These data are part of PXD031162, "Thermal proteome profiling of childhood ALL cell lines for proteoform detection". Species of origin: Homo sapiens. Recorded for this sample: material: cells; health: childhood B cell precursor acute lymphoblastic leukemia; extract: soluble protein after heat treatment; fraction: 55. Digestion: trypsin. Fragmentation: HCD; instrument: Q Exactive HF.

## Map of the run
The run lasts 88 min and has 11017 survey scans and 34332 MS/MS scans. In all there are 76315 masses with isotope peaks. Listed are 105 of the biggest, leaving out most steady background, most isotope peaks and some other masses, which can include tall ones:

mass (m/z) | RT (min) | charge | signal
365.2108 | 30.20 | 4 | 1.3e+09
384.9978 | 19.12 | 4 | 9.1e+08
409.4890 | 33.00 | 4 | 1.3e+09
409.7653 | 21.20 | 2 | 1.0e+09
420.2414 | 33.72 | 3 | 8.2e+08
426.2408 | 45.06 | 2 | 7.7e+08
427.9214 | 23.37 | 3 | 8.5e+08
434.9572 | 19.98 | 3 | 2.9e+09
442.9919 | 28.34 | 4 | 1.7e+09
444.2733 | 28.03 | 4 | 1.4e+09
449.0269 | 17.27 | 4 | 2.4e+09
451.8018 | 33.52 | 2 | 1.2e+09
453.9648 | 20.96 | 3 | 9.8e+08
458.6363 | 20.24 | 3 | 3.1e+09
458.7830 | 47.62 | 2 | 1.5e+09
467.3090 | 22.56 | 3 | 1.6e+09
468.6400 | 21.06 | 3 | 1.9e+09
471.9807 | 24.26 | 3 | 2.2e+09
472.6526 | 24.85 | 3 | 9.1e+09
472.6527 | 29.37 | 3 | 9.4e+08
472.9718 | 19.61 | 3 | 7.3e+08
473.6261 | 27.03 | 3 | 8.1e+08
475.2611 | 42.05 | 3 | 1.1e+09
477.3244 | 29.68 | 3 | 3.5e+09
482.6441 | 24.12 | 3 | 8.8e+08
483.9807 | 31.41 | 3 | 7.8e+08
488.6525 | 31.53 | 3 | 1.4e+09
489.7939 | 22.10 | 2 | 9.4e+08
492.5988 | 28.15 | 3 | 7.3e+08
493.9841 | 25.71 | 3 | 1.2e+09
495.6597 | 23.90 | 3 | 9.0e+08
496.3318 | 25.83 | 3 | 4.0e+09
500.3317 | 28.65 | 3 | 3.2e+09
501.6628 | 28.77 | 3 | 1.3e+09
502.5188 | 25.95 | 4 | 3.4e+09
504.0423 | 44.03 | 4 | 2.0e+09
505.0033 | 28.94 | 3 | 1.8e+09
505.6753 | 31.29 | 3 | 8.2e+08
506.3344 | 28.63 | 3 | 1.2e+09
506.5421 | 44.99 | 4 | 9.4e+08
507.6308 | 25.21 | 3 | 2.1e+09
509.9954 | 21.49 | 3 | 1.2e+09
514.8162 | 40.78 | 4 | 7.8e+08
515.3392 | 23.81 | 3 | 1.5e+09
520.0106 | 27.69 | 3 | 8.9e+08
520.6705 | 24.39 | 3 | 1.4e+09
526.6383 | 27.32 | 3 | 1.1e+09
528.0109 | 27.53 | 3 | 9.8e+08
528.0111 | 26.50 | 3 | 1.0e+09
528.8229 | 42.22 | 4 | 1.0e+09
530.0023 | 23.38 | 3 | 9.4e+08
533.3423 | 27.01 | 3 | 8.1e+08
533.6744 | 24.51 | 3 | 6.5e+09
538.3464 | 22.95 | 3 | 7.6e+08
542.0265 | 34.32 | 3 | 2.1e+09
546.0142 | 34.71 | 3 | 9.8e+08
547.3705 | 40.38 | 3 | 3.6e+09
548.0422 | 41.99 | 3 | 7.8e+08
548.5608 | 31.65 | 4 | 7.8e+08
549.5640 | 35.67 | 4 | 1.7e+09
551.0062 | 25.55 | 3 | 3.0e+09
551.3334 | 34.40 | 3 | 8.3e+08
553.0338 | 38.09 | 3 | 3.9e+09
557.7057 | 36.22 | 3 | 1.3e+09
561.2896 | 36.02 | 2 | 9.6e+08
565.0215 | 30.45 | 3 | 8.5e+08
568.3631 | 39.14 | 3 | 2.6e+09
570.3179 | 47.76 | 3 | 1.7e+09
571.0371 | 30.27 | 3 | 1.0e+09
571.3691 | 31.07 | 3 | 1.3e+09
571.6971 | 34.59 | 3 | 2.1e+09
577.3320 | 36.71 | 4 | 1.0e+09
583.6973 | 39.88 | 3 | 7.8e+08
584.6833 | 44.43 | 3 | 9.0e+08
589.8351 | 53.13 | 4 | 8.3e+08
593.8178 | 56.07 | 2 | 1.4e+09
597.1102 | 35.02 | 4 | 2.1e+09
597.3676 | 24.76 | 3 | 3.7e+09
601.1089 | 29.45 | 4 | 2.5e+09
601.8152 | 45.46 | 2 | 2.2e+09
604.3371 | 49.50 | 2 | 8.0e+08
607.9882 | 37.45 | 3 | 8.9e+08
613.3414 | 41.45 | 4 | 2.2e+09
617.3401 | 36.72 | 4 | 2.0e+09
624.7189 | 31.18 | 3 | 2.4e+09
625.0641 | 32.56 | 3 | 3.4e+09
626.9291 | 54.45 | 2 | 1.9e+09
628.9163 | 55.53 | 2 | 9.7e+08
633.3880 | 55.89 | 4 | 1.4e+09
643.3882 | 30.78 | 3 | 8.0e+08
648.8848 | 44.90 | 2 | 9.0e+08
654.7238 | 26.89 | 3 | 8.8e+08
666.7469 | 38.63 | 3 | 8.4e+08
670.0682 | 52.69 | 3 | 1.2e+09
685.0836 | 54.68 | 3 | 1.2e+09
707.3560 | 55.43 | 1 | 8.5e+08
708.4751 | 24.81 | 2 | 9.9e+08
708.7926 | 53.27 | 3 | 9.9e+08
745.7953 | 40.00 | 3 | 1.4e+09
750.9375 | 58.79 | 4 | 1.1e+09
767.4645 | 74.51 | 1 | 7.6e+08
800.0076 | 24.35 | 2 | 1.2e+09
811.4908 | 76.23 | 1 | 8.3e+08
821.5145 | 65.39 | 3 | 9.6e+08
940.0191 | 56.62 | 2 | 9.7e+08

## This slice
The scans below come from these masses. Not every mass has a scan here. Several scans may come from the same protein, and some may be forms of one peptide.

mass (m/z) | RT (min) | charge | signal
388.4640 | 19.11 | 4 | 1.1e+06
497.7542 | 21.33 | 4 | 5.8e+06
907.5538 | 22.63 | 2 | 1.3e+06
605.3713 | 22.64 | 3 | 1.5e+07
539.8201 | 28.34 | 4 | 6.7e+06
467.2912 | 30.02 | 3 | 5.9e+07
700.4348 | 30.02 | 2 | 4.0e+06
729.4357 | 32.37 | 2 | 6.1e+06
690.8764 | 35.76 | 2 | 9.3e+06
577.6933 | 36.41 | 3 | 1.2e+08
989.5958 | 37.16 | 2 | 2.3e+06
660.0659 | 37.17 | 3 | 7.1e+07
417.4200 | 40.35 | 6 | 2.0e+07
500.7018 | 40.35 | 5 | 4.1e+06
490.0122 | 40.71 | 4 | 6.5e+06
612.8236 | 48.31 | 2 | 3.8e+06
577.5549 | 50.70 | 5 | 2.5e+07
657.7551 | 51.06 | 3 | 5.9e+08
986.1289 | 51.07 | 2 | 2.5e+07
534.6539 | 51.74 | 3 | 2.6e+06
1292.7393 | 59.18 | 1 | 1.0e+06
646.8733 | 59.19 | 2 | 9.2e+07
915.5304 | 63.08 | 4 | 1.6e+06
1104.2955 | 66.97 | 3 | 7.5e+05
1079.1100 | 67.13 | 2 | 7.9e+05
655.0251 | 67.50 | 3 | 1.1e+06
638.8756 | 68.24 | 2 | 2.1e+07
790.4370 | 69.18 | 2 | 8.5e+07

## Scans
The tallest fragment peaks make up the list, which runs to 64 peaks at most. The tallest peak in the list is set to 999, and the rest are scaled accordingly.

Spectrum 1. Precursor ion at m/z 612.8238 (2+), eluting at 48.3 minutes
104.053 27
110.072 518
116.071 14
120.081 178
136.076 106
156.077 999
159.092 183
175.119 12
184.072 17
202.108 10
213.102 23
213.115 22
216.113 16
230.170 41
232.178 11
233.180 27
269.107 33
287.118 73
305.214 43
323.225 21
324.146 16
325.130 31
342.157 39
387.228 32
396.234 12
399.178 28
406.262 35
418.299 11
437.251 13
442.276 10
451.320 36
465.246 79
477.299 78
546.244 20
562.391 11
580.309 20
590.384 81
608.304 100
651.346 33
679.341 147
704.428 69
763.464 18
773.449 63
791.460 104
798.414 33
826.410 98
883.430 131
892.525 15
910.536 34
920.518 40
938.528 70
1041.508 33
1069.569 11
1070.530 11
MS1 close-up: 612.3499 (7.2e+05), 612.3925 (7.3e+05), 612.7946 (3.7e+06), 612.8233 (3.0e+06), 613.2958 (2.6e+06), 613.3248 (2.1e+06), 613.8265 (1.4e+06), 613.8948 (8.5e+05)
Assignment: [+304.2071]-TALNSFMH
Probability correct: 99%
Source protein: Ribosome quality control complex subunit NEMF (NEMF, O60524)
Peak identities: 156.08 (y1), 287.12 (y2), 406.26 (b1), 477.30 (b2), 590.38 (b3), 704.43 (b4), 791.46 (b5), 938.53 (b6), 1069.57 (b7), 269.11 (y2-H2O), 773.45 (b5-H2O), 920.52 (b6-H2O), 562.39 (a3), 763.46 (a5), 910.54 (a6), 104.05 (imm. M), 110.07 (imm. H), 120.08 (imm. F), 305.21 (tag ion)

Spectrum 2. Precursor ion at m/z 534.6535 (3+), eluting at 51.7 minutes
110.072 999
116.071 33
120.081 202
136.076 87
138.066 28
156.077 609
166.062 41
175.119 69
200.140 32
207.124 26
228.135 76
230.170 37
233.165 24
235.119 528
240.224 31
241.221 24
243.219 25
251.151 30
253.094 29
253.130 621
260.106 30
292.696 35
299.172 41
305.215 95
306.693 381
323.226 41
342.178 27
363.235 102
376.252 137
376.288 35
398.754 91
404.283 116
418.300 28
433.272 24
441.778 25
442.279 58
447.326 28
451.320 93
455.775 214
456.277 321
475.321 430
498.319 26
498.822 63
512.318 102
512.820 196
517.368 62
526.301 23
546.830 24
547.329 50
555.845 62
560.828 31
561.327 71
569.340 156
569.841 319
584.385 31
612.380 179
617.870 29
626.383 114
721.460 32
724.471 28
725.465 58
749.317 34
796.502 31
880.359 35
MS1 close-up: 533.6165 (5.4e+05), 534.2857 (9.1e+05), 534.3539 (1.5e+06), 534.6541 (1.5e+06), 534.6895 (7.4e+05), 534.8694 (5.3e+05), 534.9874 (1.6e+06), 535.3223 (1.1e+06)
Assignment: [+304.2071]-AVHLANLNLVPH
Probability correct: 99%
Source protein: Zinc finger protein 592 (ZNF592, Q92610)
Peak identities: 156.08 (y1), 253.13 (y2), 376.25 (b1), 475.32 (b2), 612.38 (b3), 306.69 (b3++), 725.47 (b4), 363.24 (b4++), 796.50 (b5), 398.75 (b5++), 455.78 (b6++), 512.32 (b7++), 569.34 (b8++), 138.07 (y1-H2O), 235.12 (y2-H2O), 560.83 (b8-NH3++), 447.33 (a2), 584.39 (a3), 200.14 (internal NL-CO), 228.14 (internal NL), 251.15 (internal HL), 299.17 (internal LAN), 342.18 (internal NLN), 110.07 (imm. H), 305.22 (tag ion)

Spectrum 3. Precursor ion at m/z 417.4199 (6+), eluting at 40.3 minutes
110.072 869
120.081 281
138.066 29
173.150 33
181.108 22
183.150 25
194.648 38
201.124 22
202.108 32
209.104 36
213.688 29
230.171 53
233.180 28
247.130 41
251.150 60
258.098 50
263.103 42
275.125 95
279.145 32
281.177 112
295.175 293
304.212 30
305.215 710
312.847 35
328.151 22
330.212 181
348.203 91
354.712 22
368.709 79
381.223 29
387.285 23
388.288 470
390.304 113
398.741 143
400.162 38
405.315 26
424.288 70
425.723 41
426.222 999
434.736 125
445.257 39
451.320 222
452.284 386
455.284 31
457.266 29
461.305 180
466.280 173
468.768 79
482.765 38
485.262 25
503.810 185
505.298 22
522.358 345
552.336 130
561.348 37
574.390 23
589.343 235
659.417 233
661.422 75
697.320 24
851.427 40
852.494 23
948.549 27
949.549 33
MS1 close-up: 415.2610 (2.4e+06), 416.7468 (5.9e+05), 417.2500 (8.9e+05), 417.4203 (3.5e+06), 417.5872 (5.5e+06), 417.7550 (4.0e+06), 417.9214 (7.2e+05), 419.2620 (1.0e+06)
Assignment: [+304.2071]-FHFDIK[+304.2071]PPLHHAK[+304.2071]
Probability correct: 99%
Source protein: tRNA N6-adenosine threonylcarbamoyltransferase, mitochondrial (OSGEPL1, Q9H4B0)
Peak identities: 451.32 (y1), 522.36 (y2), 659.42 (y3), 330.21 (y3++), 398.74 (y4++), 455.28 (y5++), 503.81 (y6++), 552.34 (y7++), 452.28 (b1), 589.34 (b2), 295.18 (b2++), 368.71 (b3++), 426.22 (b4++), 482.77 (b5++), 466.28 (b6+++), 424.29 (a1), 561.35 (a2), 181.11 (internal HA-CO), 209.10 (internal HA), 247.13 (internal HH-CO), 251.15 (internal LH), 263.10 (internal FD), 275.13 (internal HH), 348.20 (internal PLH), 400.16 (internal HFD), 445.26 (internal PPLH), 485.26 (internal PLHH), 661.42 (internal DIK[+304.2071]), 110.07 (imm. H), 120.08 (imm. F), 305.22 (tag ion)

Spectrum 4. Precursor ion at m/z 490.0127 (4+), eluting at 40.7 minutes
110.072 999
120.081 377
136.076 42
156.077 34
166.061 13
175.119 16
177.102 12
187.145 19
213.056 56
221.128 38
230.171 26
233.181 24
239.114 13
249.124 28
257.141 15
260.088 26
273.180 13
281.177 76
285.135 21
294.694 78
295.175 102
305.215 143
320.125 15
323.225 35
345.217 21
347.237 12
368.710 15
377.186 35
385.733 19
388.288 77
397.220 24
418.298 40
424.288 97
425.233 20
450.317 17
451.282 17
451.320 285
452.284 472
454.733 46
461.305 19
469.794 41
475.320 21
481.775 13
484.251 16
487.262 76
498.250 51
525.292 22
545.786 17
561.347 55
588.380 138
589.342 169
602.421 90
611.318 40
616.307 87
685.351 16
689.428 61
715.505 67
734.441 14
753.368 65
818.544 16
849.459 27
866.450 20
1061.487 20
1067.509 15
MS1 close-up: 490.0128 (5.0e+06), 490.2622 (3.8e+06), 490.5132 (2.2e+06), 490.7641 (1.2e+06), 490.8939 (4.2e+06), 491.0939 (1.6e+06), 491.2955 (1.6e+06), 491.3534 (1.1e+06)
Assignment: [+304.2071]-FHFGDSLC[+57.0215]THK[+304.2071]
Probability correct: 99%
Source protein: Mitochondrial-processing peptidase subunit beta (PMPCB, O75439)
Peak identities: 451.32 (y1), 588.38 (y2), 294.69 (y2++), 689.43 (y3), 345.22 (y3++), 849.46 (y4), 425.23 (y4++), 481.78 (y5++), 525.29 (y6++), 611.32 (y8++), 452.28 (b1), 589.34 (b2), 295.18 (b2++), 368.71 (b3++), 397.22 (b4++), 454.73 (b5++), 498.25 (b6++), 545.79 (b7-H2O++), 424.29 (a1), 561.35 (a2), 239.11 (internal TH), 257.14 (internal HF-CO), 260.09 (internal GDS), 285.14 (internal HF), 320.13 (internal FGD), 110.07 (imm. H), 120.08 (imm. F), 305.22 (tag ion)

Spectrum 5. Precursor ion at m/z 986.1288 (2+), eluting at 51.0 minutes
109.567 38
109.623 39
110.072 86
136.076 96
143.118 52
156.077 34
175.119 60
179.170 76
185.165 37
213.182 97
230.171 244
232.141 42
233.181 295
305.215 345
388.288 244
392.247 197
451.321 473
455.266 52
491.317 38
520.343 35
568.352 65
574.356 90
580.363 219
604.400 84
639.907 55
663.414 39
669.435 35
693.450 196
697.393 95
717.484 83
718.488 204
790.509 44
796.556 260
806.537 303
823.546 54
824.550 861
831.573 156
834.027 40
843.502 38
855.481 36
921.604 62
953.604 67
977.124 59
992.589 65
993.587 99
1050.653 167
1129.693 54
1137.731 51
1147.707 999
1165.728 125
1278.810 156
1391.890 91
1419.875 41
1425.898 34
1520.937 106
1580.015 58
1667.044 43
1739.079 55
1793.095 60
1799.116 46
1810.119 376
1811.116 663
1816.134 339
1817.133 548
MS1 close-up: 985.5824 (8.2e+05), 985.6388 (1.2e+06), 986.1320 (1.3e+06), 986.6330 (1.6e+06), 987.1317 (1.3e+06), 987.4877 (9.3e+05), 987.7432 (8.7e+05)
Assignment: [+304.2071]-SK[+304.2071]PPFLLEK[+304.2071]
Probability correct: 99%
Source protein: Nck-associated protein 1-like (NCKAP1L, P55160)
Peak identities: 451.32 (y1), 580.36 (y2), 693.45 (y3), 806.54 (y4), 953.60 (y5), 1050.65 (y6), 1147.71 (y7), 574.36 (y7++), 1580.02 (y8), 790.51 (y8++), 392.25 (b1), 824.55 (b2), 921.60 (b3), 1165.73 (b5), 1278.81 (b6), 639.91 (b6++), 1391.89 (b7), 1520.94 (b8), 1129.69 (y7-H2O), 796.56 (a2), 1137.73 (a5), 977.12 (p-H2O++), 455.27 (internal PPFL), 568.35 (internal PPFLL), 697.39 (internal PPFLLE), 305.22 (tag ion)

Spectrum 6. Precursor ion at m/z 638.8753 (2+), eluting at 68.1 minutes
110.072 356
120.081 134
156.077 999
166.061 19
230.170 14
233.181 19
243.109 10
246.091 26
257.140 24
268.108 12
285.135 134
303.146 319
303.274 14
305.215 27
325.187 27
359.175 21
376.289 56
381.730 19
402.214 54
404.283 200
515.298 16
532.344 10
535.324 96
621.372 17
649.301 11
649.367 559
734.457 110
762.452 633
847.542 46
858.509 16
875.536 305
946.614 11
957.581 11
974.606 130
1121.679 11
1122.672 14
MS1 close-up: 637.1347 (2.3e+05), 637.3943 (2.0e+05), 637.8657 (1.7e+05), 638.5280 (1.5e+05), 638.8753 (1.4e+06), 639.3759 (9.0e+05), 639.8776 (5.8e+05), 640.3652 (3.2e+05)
Assignment: [+304.2071]-VMNLIVFH
Probability correct: 99%
Source protein: Nck-associated protein 1-like (NCKAP1L, P55160)
Peak identities: 156.08 (y1), 303.15 (y2), 402.21 (y3), 515.30 (y4), 404.28 (b1), 535.32 (b2), 649.37 (b3), 762.45 (b4), 875.54 (b5), 974.61 (b6), 1121.68 (b7), 285.14 (y2-H2O), 858.51 (b5-NH3), 957.58 (b6-NH3), 376.29 (a1), 621.37 (a3), 734.46 (a4), 847.54 (a5), 946.61 (a6), 246.09 (internal MN), 359.18 (internal MNL), 110.07 (imm. H), 120.08 (imm. F), 305.22 (tag ion)

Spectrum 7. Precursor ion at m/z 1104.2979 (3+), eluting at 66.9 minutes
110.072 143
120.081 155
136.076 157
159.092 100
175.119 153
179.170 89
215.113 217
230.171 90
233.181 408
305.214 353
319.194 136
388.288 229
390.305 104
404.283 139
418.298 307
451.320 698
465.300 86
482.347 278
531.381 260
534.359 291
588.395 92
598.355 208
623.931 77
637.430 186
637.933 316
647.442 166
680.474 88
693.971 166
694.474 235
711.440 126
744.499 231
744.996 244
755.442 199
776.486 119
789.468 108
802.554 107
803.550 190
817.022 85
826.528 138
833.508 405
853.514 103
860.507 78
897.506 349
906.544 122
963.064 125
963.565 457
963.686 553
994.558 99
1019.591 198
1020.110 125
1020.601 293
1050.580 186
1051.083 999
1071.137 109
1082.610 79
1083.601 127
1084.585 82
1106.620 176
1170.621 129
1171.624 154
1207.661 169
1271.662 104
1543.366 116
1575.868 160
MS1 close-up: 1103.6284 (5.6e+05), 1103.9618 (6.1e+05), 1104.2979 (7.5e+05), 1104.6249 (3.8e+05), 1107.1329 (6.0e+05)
Assignment: [+304.2071]-LLK[+304.2071]PGGVLTYC[+57.0215]NLTSWGELM[+15.9949]K[+304.2071] via the M+2 peak
Probability correct: 98%
Source protein: Guanidinoacetate N-methyltransferase (GAMT, Q14353)
Peak identities: 451.32 (y1), 598.36 (y2), 711.44 (y3), 897.51 (y5), 1170.62 (y7), 1271.66 (y8), 418.30 (b1), 531.38 (b2), 963.69 (b3), 482.35 (b3++), 637.43 (b7++), 693.97 (b8++), 744.50 (b9++), 963.06 (b12++), 534.36 (y2-CH4SO), 647.44 (y3-CH4SO), 776.49 (y4-CH4SO), 833.51 (y5-CH4SO), 1019.59 (y6-CH4SO), 1106.62 (y7-CH4SO), 1207.66 (y8-CH4SO), 817.02 (b10-H2O++), 390.31 (a1), 136.08 (imm. Y), 159.09 (imm. W), 305.21 (tag ion), 637.93 (b7++ 13C), 694.47 (b8++ 13C), 745.00 (b9++ 13C), 963.57 (b12++ 13C), 1020.60 (y6-CH4SO 13C), 1171.62 (y7 13C)

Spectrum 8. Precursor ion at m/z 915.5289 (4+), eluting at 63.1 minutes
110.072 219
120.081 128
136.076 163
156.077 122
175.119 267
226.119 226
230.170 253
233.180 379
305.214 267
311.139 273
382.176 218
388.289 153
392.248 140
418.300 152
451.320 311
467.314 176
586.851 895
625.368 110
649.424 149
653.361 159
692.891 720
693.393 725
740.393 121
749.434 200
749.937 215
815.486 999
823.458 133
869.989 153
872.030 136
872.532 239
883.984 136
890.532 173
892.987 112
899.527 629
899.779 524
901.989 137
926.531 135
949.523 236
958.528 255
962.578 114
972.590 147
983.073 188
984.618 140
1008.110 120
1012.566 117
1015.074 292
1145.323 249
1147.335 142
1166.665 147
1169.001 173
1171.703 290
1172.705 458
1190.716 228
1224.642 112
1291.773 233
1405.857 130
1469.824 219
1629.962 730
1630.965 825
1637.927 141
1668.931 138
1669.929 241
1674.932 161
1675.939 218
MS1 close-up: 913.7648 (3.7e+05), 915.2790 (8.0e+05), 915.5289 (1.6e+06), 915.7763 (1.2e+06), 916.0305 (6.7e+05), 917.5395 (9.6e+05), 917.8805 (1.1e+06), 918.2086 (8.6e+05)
Assignment: [+304.2071]-SNFSK[+304.2071]PDLM[+15.9949]ASLLPQLTGAENVLK[+304.2071]R via the M+1 peak
Probability correct: 99%
Source protein: Nck-associated protein 1-like (NCKAP1L, P55160)
Peak identities: 175.12 (y1), 467.31 (y5++), 1190.72 (y8), 1291.77 (y9), 1629.96 (y12), 815.49 (y12++), 872.03 (y13++), 392.25 (b1), 653.36 (b3), 740.39 (b4), 1172.71 (b5), 586.85 (b5++), 692.89 (b7++), 749.43 (b8++), 901.99 (b11++), 958.53 (b12++), 1015.07 (b13++), 892.99 (b11-H2O++), 949.52 (b12-H2O++), 625.37 (a3), 226.12 (internal PQ), 120.08 (imm. F), 305.21 (tag ion), 693.39 (b7++ 13C), 749.94 (b8++ 13C), 872.53 (y13++ 13C), 1630.97 (y12 13C)

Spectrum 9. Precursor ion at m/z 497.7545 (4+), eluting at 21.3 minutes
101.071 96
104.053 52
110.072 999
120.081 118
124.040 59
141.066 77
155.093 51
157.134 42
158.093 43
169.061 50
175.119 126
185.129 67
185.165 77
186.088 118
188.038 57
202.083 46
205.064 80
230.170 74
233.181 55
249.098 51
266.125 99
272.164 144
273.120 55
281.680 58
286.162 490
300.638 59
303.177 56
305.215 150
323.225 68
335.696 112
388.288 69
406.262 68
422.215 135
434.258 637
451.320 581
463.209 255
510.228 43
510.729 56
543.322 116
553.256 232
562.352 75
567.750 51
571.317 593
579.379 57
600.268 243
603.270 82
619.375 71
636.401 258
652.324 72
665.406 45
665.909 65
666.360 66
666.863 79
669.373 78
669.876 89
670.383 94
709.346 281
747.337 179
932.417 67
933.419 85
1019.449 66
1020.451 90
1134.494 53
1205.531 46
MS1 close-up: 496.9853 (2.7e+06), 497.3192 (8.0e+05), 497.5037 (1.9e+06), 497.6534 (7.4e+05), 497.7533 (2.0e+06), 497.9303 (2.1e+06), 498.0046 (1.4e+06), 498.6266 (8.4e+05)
Assignment: [+304.2071]-EHVIANSGQFHC[+57.0215]QR via the M+1 peak
Probability correct: 95%
Source protein: Nck-associated protein 1-like (NCKAP1L, P55160)
Peak identities: 175.12 (y1), 303.18 (y2), 463.21 (y3), 600.27 (y4), 300.64 (y4++), 747.34 (y5), 932.42 (y7), 1019.45 (y8), 510.23 (y8++), 434.26 (b1), 571.32 (b2), 286.16 (b2++), 670.38 (b3), 335.70 (b3++), 158.09 (y1-NH3), 406.26 (a1), 543.32 (a2), 157.13 (internal IA-CO), 185.13 (internal IA), 186.09 (internal AN), 202.08 (internal NS), 273.12 (internal ANS), 101.07 (imm. Q), 110.07 (imm. H), 120.08 (imm. F), 305.22 (tag ion), 510.73 (y8++ 13C), 933.42 (y7 13C), 1020.45 (y8 13C)

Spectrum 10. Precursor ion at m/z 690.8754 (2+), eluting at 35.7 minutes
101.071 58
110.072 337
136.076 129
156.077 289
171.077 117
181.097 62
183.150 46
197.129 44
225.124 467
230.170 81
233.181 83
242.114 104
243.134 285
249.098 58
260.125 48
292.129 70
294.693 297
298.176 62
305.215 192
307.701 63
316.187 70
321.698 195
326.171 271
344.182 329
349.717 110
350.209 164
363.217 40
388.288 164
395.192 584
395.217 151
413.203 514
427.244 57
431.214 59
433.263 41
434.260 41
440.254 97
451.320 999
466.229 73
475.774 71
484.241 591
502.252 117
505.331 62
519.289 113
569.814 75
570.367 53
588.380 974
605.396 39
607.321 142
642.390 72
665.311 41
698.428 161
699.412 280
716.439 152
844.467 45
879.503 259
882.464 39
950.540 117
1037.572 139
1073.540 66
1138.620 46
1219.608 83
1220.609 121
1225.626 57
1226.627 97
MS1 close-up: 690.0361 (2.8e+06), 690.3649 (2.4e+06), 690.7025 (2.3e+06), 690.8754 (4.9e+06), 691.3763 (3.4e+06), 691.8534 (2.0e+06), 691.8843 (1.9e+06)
Assignment: [+42.0106]-SLTSAYQHK[+304.2071]
Probability correct: 99%
Source protein: Nck-associated protein 1-like (NCKAP1L, P55160)
Peak identities: 451.32 (y1), 588.38 (y2), 716.44 (y3), 879.50 (y4), 440.25 (y4++), 950.54 (y5), 475.77 (y5++), 1037.57 (y6), 519.29 (y6++), 1138.62 (y7), 569.81 (y7++), 243.13 (b2), 344.18 (b3), 431.21 (b4), 502.25 (b5), 665.31 (b6), 570.37 (y2-H2O), 698.43 (y3-H2O), 699.41 (y3-NH3), 225.12 (b2-H2O), 326.17 (b3-H2O), 413.20 (b4-H2O), 484.24 (b5-H2O), 316.19 (a3), 242.11 (internal TSA-H2O), 260.13 (internal TSA), 292.13 (internal YQ), 101.07 (imm. Q), 110.07 (imm. H), 136.08 (imm. Y), 305.22 (tag ion)

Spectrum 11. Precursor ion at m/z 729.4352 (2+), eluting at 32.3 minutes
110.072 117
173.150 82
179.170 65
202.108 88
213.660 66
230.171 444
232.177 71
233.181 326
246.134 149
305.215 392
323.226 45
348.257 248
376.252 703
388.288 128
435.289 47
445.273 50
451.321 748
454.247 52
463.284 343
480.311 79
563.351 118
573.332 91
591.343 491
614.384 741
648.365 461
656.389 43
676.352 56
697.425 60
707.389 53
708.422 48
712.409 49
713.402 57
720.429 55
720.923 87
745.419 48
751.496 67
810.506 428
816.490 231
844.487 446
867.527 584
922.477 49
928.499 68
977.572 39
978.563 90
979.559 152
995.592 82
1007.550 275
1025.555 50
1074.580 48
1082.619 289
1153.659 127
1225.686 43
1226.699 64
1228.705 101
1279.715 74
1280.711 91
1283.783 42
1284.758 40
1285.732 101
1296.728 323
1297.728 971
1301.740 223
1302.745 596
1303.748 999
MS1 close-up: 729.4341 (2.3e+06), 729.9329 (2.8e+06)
Assignment: [+304.2071]-ASQGPVYK[+304.2071]
Probability correct: 99%
Source protein: Calcium-regulated heat-stable protein 1 (CARHSP1, Q9Y2V2)
Peak identities: 451.32 (y1), 614.38 (y2), 810.51 (y4), 867.53 (y5), 995.59 (y6), 1082.62 (y7), 376.25 (b1), 463.28 (b2), 591.34 (b3), 648.37 (b4), 745.42 (b5), 844.49 (b6), 1007.55 (b7), 978.56 (y6-NH3), 445.27 (b2-H2O), 573.33 (b3-H2O), 348.26 (a1), 435.29 (a2), 563.35 (a3), 816.49 (a6), 979.56 (a7), 720.43 (p-H2O++), 720.92 (p-NH3++), 305.22 (tag ion)

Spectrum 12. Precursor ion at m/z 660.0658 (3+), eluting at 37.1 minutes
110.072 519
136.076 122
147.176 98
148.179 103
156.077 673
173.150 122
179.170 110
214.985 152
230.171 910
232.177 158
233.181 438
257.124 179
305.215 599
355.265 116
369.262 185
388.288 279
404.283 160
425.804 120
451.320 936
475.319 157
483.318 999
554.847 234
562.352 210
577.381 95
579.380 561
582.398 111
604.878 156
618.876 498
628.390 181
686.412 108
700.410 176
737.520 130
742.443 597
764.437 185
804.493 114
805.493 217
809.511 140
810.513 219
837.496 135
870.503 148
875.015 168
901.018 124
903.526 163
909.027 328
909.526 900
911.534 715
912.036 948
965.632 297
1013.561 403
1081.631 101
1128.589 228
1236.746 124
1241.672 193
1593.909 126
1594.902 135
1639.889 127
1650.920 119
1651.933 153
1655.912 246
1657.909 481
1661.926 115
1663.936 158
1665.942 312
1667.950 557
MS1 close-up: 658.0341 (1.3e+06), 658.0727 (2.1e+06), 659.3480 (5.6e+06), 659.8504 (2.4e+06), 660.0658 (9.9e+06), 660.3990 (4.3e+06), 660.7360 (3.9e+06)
Assignment: [+304.2071]-K[+304.2071]LDE[+14.0157]QYQK[+304.2071]
Probability correct: 90%
Source protein: Prefoldin subunit 3 (VBP1, P61758)
Peak identities: 451.32 (y1), 579.38 (y2), 742.44 (y3), 870.50 (y4), 1013.56 (y5), 1128.59 (y6), 1241.67 (y7), 737.52 (b1), 369.26 (b1++), 425.80 (b2++), 965.63 (b3), 483.32 (b3++), 554.85 (b4++), 1236.75 (b5), 618.88 (b5++), 700.41 (b6++), 764.44 (b7++), 562.35 (y2-NH3), 136.08 (imm. Y), 305.22 (tag ion)

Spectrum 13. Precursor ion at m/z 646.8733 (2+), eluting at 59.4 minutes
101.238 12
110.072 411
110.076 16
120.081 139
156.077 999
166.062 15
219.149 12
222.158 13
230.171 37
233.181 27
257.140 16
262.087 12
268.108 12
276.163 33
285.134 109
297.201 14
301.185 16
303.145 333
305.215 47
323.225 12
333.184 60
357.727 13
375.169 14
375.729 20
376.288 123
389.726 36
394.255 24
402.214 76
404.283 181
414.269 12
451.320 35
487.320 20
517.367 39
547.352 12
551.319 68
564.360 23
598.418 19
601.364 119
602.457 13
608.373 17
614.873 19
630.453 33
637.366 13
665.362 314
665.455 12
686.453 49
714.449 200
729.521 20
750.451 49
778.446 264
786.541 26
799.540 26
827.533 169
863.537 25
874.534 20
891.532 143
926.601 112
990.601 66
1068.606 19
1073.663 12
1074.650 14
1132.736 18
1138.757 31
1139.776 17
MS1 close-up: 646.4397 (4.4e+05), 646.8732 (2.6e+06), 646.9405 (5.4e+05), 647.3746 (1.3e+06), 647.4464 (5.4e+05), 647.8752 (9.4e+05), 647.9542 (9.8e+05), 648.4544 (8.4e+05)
Compared with scan 6, this peptide measures about 16.00 Da heavier. Recurring here: scan 6's b1, y1, y2 and y3. Moved by the same mass: that scan's b2 to 551.32, b3 to 665.36, b4 to 778.45, b5 to 891.53, b6 to 990.60.
Assignment: [+304.2071]-VM[+15.9949]NLIVFH
Probability correct: 99%
Source protein: Nck-associated protein 1-like (NCKAP1L, P55160)
Peak identities: 156.08 (y1), 303.15 (y2), 402.21 (y3), 404.28 (b1), 551.32 (b2), 665.36 (b3), 778.45 (b4), 891.53 (b5), 990.60 (b6), 285.13 (y2-H2O), 487.32 (b2-CH4SO), 601.36 (b3-CH4SO), 714.45 (b4-CH4SO), 827.53 (b5-CH4SO), 926.60 (b6-CH4SO), 1073.66 (b7-CH4SO), 376.29 (a1), 637.37 (a3), 750.45 (a4), 863.54 (a5), 614.87 (p-CH4SO++), 262.09 (internal M[+15.9949]N), 375.17 (internal M[+15.9949]NL), 110.07 (imm. H), 120.08 (imm. F), 305.22 (tag ion)

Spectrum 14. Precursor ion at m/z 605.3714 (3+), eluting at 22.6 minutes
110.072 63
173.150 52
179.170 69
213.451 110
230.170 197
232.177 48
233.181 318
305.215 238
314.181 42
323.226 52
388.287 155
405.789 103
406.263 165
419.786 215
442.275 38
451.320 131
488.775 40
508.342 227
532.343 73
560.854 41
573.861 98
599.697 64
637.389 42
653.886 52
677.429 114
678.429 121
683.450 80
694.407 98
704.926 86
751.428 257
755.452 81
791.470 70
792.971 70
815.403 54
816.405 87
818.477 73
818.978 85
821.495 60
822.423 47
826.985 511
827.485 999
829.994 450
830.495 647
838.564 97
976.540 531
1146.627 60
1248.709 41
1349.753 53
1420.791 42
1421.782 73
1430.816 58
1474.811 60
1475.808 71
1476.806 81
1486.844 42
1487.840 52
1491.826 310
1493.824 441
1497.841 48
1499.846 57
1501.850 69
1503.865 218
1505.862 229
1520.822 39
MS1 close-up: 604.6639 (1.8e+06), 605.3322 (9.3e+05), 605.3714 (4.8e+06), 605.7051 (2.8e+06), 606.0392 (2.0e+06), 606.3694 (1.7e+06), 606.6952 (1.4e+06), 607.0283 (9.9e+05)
Assignment: [+304.2071]-TK[+304.2071]PQGGEGK[+304.2071]
Probability correct: 99%
Source protein: Coiled-coil domain-containing protein 28A (CCDC28A, Q8IWP9)
Peak identities: 451.32 (y1), 508.34 (y2), 637.39 (y3), 694.41 (y4), 751.43 (y5), 976.54 (y7), 488.78 (y7++), 704.93 (y8++), 406.26 (b1), 838.56 (b2), 419.79 (b2++), 532.34 (b4++), 560.85 (b5++), 653.89 (b7++), 599.70 (p-NH3+++), 305.22 (tag ion)

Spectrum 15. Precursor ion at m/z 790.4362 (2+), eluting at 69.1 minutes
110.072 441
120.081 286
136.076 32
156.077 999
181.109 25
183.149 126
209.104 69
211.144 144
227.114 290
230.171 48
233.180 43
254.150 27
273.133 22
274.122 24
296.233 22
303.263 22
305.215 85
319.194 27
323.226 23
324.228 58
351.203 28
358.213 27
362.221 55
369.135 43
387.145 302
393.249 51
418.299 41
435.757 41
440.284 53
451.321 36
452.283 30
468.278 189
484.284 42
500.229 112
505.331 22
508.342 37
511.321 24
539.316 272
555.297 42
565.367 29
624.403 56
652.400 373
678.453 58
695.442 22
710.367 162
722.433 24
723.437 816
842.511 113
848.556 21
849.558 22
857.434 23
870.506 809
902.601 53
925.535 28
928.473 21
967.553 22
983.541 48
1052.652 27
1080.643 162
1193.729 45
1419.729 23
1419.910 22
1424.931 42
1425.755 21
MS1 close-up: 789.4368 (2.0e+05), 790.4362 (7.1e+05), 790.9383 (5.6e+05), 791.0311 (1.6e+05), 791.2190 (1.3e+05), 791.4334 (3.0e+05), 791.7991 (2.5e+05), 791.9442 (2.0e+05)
Assignment: [+304.2071]-YAIAFPLIC[+57.0215]AH
Probability correct: 99%
Source protein: Nck-associated protein 1-like (NCKAP1L, P55160)
Peak identities: 156.08 (y1), 227.11 (y2), 387.15 (y3), 500.23 (y4), 710.37 (y6), 857.43 (y7), 928.47 (y8), 468.28 (b1), 539.32 (b2), 652.40 (b3), 723.44 (b4), 870.51 (b5), 967.55 (b6), 1080.64 (b7), 1193.73 (b8), 209.10 (y2-H2O), 369.14 (y3-H2O), 440.28 (a1), 511.32 (a2), 624.40 (a3), 695.44 (a4), 842.51 (a5), 1052.65 (a7), 183.15 (internal PL-CO), 211.14 (internal PL), 274.12 (internal IC[+57.0215]), 324.23 (internal PLI), 358.21 (internal FPL), 555.30 (internal PLIC[+57.0215]A), 110.07 (imm. H), 120.08 (imm. F), 136.08 (imm. Y), 305.22 (tag ion)

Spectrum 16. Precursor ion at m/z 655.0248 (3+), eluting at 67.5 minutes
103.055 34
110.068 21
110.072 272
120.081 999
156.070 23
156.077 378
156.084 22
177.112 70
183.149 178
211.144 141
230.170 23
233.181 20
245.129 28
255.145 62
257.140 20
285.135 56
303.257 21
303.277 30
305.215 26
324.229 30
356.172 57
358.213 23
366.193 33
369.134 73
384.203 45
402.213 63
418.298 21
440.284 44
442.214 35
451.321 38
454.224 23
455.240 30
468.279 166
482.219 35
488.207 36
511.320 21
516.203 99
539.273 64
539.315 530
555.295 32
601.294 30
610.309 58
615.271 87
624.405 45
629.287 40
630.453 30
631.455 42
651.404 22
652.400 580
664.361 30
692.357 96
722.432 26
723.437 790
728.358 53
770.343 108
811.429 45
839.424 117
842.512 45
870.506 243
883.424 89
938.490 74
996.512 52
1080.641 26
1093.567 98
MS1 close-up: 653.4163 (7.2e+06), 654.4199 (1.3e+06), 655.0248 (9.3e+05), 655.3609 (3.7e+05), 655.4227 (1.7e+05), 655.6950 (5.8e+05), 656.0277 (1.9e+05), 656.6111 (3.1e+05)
Relative to scan 15, this peptide measures about 383.19 Da heavier. The peaks in common include scan 15's b1, b2, b3, b4, b5, b7 and y1. Shifted by that mass: scan 15's y2 to 610.31 (y5 here), y3 to 770.34 (y6 here), y4 to 883.42 (y7 here), y6 to 1093.57 (y9 here).
Assignment: [+304.2071]-YAIAFPLIC[+57.0215]AHFVH
Probability correct: 99%
Source protein: Nck-associated protein 1-like (NCKAP1L, P55160)
Peak identities: 156.08 (y1), 255.15 (y2), 402.21 (y3), 539.27 (y4), 610.31 (y5), 770.34 (y6), 883.42 (y7), 442.21 (y7++), 996.51 (y8), 1093.57 (y9), 468.28 (b1), 539.32 (b2), 652.40 (b3), 723.44 (b4), 870.51 (b5), 1080.64 (b7), 384.20 (y3-H2O), 440.28 (a1), 511.32 (a2), 624.41 (a3), 842.51 (a5), 183.15 (internal PL-CO), 211.14 (internal PL), 245.13 (internal FP), 257.14 (internal HF-CO), 285.14 (internal HF), 324.23 (internal PLI), 356.17 (internal AHF), 358.21 (internal FPL), 369.13 (internal C[+57.0215]AH), 455.24 (internal AHFV), 482.22 (internal IC[+57.0215]AH), 516.20 (internal C[+57.0215]AHF), 555.30 (internal PLIC[+57.0215]A), 692.36 (internal PLIC[+57.0215]AH), 110.07 (imm. H), 120.08 (imm. F), 305.22 (tag ion)

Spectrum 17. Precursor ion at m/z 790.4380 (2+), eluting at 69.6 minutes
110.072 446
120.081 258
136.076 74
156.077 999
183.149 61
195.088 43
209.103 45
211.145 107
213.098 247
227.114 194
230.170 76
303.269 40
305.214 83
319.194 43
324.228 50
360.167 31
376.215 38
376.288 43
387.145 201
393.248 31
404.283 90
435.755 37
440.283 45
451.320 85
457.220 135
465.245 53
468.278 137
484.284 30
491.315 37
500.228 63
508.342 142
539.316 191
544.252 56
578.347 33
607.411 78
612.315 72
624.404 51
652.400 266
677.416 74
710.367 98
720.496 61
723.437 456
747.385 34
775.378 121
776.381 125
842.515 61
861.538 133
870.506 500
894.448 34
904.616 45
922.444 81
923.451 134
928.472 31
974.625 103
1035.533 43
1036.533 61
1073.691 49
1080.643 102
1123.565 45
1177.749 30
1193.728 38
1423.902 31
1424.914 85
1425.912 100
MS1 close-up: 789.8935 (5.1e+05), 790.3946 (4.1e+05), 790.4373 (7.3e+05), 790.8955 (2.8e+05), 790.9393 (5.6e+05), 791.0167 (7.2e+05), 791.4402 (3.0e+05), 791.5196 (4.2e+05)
Same precursor as scan 15. Shared peaks include that scan's b7, b8, y1, y2, y3, y4, y6 and y8.
Assignment: [+304.2071]-YAIAFPLIC[+57.0215]AH
Probability correct: 99%
Source protein: Nck-associated protein 1-like (NCKAP1L, P55160)
Peak identities: 156.08 (y1), 227.11 (y2), 387.15 (y3), 500.23 (y4), 710.37 (y6), 928.47 (y8), 468.28 (b1), 539.32 (b2), 652.40 (b3), 723.44 (b4), 870.51 (b5), 1080.64 (b7), 1193.73 (b8), 209.10 (y2-H2O), 440.28 (a1), 624.40 (a3), 842.52 (a5), 183.15 (internal PL-CO), 211.15 (internal PL), 324.23 (internal PLI), 110.07 (imm. H), 120.08 (imm. F), 136.08 (imm. Y), 305.21 (tag ion)

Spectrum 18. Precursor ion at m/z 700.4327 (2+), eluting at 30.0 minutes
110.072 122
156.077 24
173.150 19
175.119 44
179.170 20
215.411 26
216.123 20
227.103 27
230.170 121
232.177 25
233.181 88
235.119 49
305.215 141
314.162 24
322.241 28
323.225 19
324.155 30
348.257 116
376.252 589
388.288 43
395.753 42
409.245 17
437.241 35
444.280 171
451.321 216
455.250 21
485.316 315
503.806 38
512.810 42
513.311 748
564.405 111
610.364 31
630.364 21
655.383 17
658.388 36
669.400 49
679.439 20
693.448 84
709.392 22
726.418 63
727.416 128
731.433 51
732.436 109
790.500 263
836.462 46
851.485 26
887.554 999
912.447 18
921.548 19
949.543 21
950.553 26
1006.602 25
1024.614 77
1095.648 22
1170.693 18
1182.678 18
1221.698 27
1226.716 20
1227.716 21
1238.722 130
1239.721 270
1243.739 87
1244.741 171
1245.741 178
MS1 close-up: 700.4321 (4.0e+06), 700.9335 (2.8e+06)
Assignment: [+304.2071]-AHPPELK[+304.2071]
Probability correct: 99%
Source protein: Putative small nuclear ribonucleoprotein G-like protein 15 (SNRPGP15, A8MWD9) (or a close relative)
Peak identities: 451.32 (y1), 564.41 (y2), 693.45 (y3), 790.50 (y4), 395.75 (y4++), 887.55 (y5), 444.28 (y5++), 1024.61 (y6), 512.81 (y6++), 376.25 (b1), 513.31 (b2), 610.36 (b3), 836.46 (b5), 949.54 (b6), 1006.60 (y6-H2O), 503.81 (y6-H2O++), 348.26 (a1), 485.32 (a2), 921.55 (a6), 227.10 (internal PE), 235.12 (internal HP), 324.16 (internal PPE), 437.24 (internal PPEL), 110.07 (imm. H), 305.22 (tag ion)

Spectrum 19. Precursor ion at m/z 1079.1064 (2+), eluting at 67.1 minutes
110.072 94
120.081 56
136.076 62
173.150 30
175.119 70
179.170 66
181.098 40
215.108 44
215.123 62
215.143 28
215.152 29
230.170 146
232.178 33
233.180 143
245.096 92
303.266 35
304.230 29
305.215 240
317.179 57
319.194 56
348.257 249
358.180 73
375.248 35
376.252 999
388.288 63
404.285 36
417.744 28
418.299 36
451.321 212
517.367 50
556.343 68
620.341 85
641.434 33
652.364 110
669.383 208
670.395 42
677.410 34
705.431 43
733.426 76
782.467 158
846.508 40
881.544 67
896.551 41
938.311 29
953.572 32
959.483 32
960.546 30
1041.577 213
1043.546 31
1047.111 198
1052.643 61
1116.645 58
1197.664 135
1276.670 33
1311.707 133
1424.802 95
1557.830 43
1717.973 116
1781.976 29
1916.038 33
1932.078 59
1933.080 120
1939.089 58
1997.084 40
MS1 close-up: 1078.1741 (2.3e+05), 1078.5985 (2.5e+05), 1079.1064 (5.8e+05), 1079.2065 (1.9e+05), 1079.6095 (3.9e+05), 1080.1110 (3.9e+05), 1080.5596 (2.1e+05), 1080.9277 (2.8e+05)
Assignment: [+304.2071]-APM[+15.9949]ILNGVC[+57.0215]VIW[+31.9898]K[+304.2071]
Probability correct: 90%
Source protein: Core-binding factor subunit beta (CBFB, Q13951)
Peak identities: 451.32 (y1), 782.47 (y3), 881.54 (y4), 1041.58 (y5), 1197.66 (y7), 1311.71 (y8), 1424.80 (y9), 1781.98 (y12), 376.25 (b1), 620.34 (b3), 733.43 (b4), 846.51 (b5), 960.55 (b6), 1116.65 (b8), 1276.67 (b9), 652.36 (y2-NH3), 1717.97 (y12-CH4SO), 556.34 (b3-CH4SO), 896.55 (b6-CH4SO), 953.57 (b7-CH4SO), 1052.64 (b8-CH4SO), 348.26 (a1), 705.43 (a4), 1047.11 (p-CH4SO++), 245.10 (internal PM[+15.9949]), 358.18 (internal PM[+15.9949]I), 305.22 (tag ion)

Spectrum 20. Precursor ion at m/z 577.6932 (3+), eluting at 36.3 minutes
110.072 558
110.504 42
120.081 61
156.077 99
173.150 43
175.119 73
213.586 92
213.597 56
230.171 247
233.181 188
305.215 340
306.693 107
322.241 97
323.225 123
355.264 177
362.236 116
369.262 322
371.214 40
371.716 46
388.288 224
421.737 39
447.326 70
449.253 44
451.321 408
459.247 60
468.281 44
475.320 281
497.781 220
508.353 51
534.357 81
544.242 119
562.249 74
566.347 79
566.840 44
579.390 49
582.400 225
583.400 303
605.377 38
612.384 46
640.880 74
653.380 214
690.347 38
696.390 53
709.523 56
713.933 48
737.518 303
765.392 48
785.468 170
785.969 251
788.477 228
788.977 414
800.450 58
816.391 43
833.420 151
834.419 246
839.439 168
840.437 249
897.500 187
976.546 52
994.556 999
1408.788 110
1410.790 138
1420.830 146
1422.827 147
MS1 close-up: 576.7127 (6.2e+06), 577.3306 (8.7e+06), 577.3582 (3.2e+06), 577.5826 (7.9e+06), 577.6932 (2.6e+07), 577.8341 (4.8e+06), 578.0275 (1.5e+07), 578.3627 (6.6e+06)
Assignment: [+304.2071]-K[+304.2071]PPFSDK[+304.2071]
Probability correct: 99%
Source protein: Lymphocyte cytosolic protein 2 (LCP2, Q13094)
Peak identities: 451.32 (y1), 566.35 (y2), 653.38 (y3), 800.45 (y4), 897.50 (y5), 449.25 (y5++), 994.56 (y6), 497.78 (y6++), 737.52 (b1), 369.26 (b1++), 640.88 (b6++), 976.55 (y6-H2O), 709.52 (a1), 544.24 (internal PPFSD), 120.08 (imm. F), 305.22 (tag ion)

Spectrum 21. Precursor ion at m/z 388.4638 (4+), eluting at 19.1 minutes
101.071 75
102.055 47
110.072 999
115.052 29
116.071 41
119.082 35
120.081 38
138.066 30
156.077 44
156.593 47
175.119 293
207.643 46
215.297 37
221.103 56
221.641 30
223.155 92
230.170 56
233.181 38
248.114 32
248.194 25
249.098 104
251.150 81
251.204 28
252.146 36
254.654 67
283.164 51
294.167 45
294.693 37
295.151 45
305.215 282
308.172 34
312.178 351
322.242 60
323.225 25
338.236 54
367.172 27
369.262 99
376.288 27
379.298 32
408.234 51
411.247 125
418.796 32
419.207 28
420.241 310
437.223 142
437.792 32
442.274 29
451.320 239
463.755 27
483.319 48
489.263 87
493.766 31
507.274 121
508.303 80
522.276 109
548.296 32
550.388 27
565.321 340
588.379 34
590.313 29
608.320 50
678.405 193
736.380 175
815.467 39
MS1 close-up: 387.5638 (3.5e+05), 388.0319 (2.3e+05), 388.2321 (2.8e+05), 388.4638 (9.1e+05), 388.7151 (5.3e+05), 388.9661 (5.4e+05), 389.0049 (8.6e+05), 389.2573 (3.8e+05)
Assignment: [+304.2071]-N[+0.9840]STQHLGPVHR
Probability correct: 99%
Source protein: Nck-associated protein 1-like (NCKAP1L, P55160)
Peak identities: 175.12 (y1), 312.18 (y2), 156.59 (y2++), 411.25 (y3), 508.30 (y4), 254.65 (y4++), 565.32 (y5), 283.16 (y5++), 678.41 (y6), 815.47 (y7), 408.23 (y7++), 420.24 (b1), 507.27 (b2), 608.32 (b3), 736.38 (b4), 437.22 (b5++), 493.77 (b6++), 522.28 (b7++), 294.17 (y2-H2O), 295.15 (y2-NH3), 548.30 (y5-NH3), 463.76 (y8-NH3++), 489.26 (b2-H2O), 590.31 (b3-H2O), 223.16 (internal HL-CO), 251.15 (internal HL), 308.17 (internal HLG), 367.17 (internal TQH), 101.07 (imm. Q), 110.07 (imm. H), 305.22 (tag ion)

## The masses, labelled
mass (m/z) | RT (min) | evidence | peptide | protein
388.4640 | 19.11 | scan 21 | [+304.2071]-N[+0.9840]STQHLGPVHR | NCKAP1L
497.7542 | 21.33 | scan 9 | [+304.2071]-EHVIANSGQFHC[+57.0215]QR via the M+1 peak | NCKAP1L
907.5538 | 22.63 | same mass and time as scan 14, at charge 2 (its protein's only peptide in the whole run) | [+304.2071]-TK[+304.2071]PQGGEGK[+304.2071] | CCDC28A (rests on one peptide)
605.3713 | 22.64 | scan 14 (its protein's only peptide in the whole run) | [+304.2071]-TK[+304.2071]PQGGEGK[+304.2071] | CCDC28A (rests on one peptide)
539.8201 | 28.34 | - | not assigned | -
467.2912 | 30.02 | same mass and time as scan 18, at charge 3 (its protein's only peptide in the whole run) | [+304.2071]-AHPPELK[+304.2071] | SNRPGP15 (or a close relative) (rests on one peptide)
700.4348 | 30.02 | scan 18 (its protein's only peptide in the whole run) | [+304.2071]-AHPPELK[+304.2071] | SNRPGP15 (or a close relative) (rests on one peptide)
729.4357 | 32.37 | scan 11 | [+304.2071]-ASQGPVYK[+304.2071] | CARHSP1
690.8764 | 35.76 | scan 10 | [+42.0106]-SLTSAYQHK[+304.2071] | NCKAP1L
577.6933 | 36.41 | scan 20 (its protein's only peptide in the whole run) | [+304.2071]-K[+304.2071]PPFSDK[+304.2071] | LCP2 (rests on one peptide)
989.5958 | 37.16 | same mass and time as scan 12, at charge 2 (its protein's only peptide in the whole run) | [+304.2071]-K[+304.2071]LDE[+14.0157]QYQK[+304.2071] | VBP1 (rests on one peptide)
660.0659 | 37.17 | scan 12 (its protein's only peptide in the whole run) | [+304.2071]-K[+304.2071]LDE[+14.0157]QYQK[+304.2071] | VBP1 (rests on one peptide)
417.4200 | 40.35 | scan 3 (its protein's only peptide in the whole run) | [+304.2071]-FHFDIK[+304.2071]PPLHHAK[+304.2071] | OSGEPL1 (rests on one peptide)
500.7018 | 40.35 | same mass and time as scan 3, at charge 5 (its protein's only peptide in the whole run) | [+304.2071]-FHFDIK[+304.2071]PPLHHAK[+304.2071] | OSGEPL1 (rests on one peptide)
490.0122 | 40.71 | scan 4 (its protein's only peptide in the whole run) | [+304.2071]-FHFGDSLC[+57.0215]THK[+304.2071] | PMPCB (rests on one peptide)
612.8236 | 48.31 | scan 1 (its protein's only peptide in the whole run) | [+304.2071]-TALNSFMH | NEMF (rests on one peptide)
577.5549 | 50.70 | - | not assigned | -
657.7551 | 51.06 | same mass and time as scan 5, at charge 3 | [+304.2071]-SK[+304.2071]PPFLLEK[+304.2071] | NCKAP1L
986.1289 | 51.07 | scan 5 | [+304.2071]-SK[+304.2071]PPFLLEK[+304.2071] | NCKAP1L
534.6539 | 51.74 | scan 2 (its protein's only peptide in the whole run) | [+304.2071]-AVHLANLNLVPH | ZNF592 (rests on one peptide)
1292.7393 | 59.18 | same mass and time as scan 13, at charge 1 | [+304.2071]-VM[+15.9949]NLIVFH | NCKAP1L
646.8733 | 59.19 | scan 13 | [+304.2071]-VM[+15.9949]NLIVFH | NCKAP1L
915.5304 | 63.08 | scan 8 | [+304.2071]-SNFSK[+304.2071]PDLM[+15.9949]ASLLPQLTGAENVLK[+304.2071]R via the M+1 peak | NCKAP1L
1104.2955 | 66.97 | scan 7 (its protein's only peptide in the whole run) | [+304.2071]-LLK[+304.2071]PGGVLTYC[+57.0215]NLTSWGELM[+15.9949]K[+304.2071] via the M+2 peak | GAMT (rests on one peptide)
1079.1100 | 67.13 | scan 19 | [+304.2071]-APM[+15.9949]ILNGVC[+57.0215]VIW[+31.9898]K[+304.2071] | CBFB
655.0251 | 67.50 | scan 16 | [+304.2071]-YAIAFPLIC[+57.0215]AHFVH | NCKAP1L
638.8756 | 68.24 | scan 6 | [+304.2071]-VMNLIVFH | NCKAP1L
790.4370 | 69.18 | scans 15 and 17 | [+304.2071]-YAIAFPLIC[+57.0215]AH | NCKAP1L

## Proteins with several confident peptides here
- Scans 5, 6, 8, 9, 10, 13, 15, 16, 17 and 21: 8 peptides of Nck-associated protein 1-like (NCKAP1L, P55160). These scans cover residues 2-10, 41-49, 69-79, 327-340, 514-521, 564-577 and 883-907 of its 1127 residues.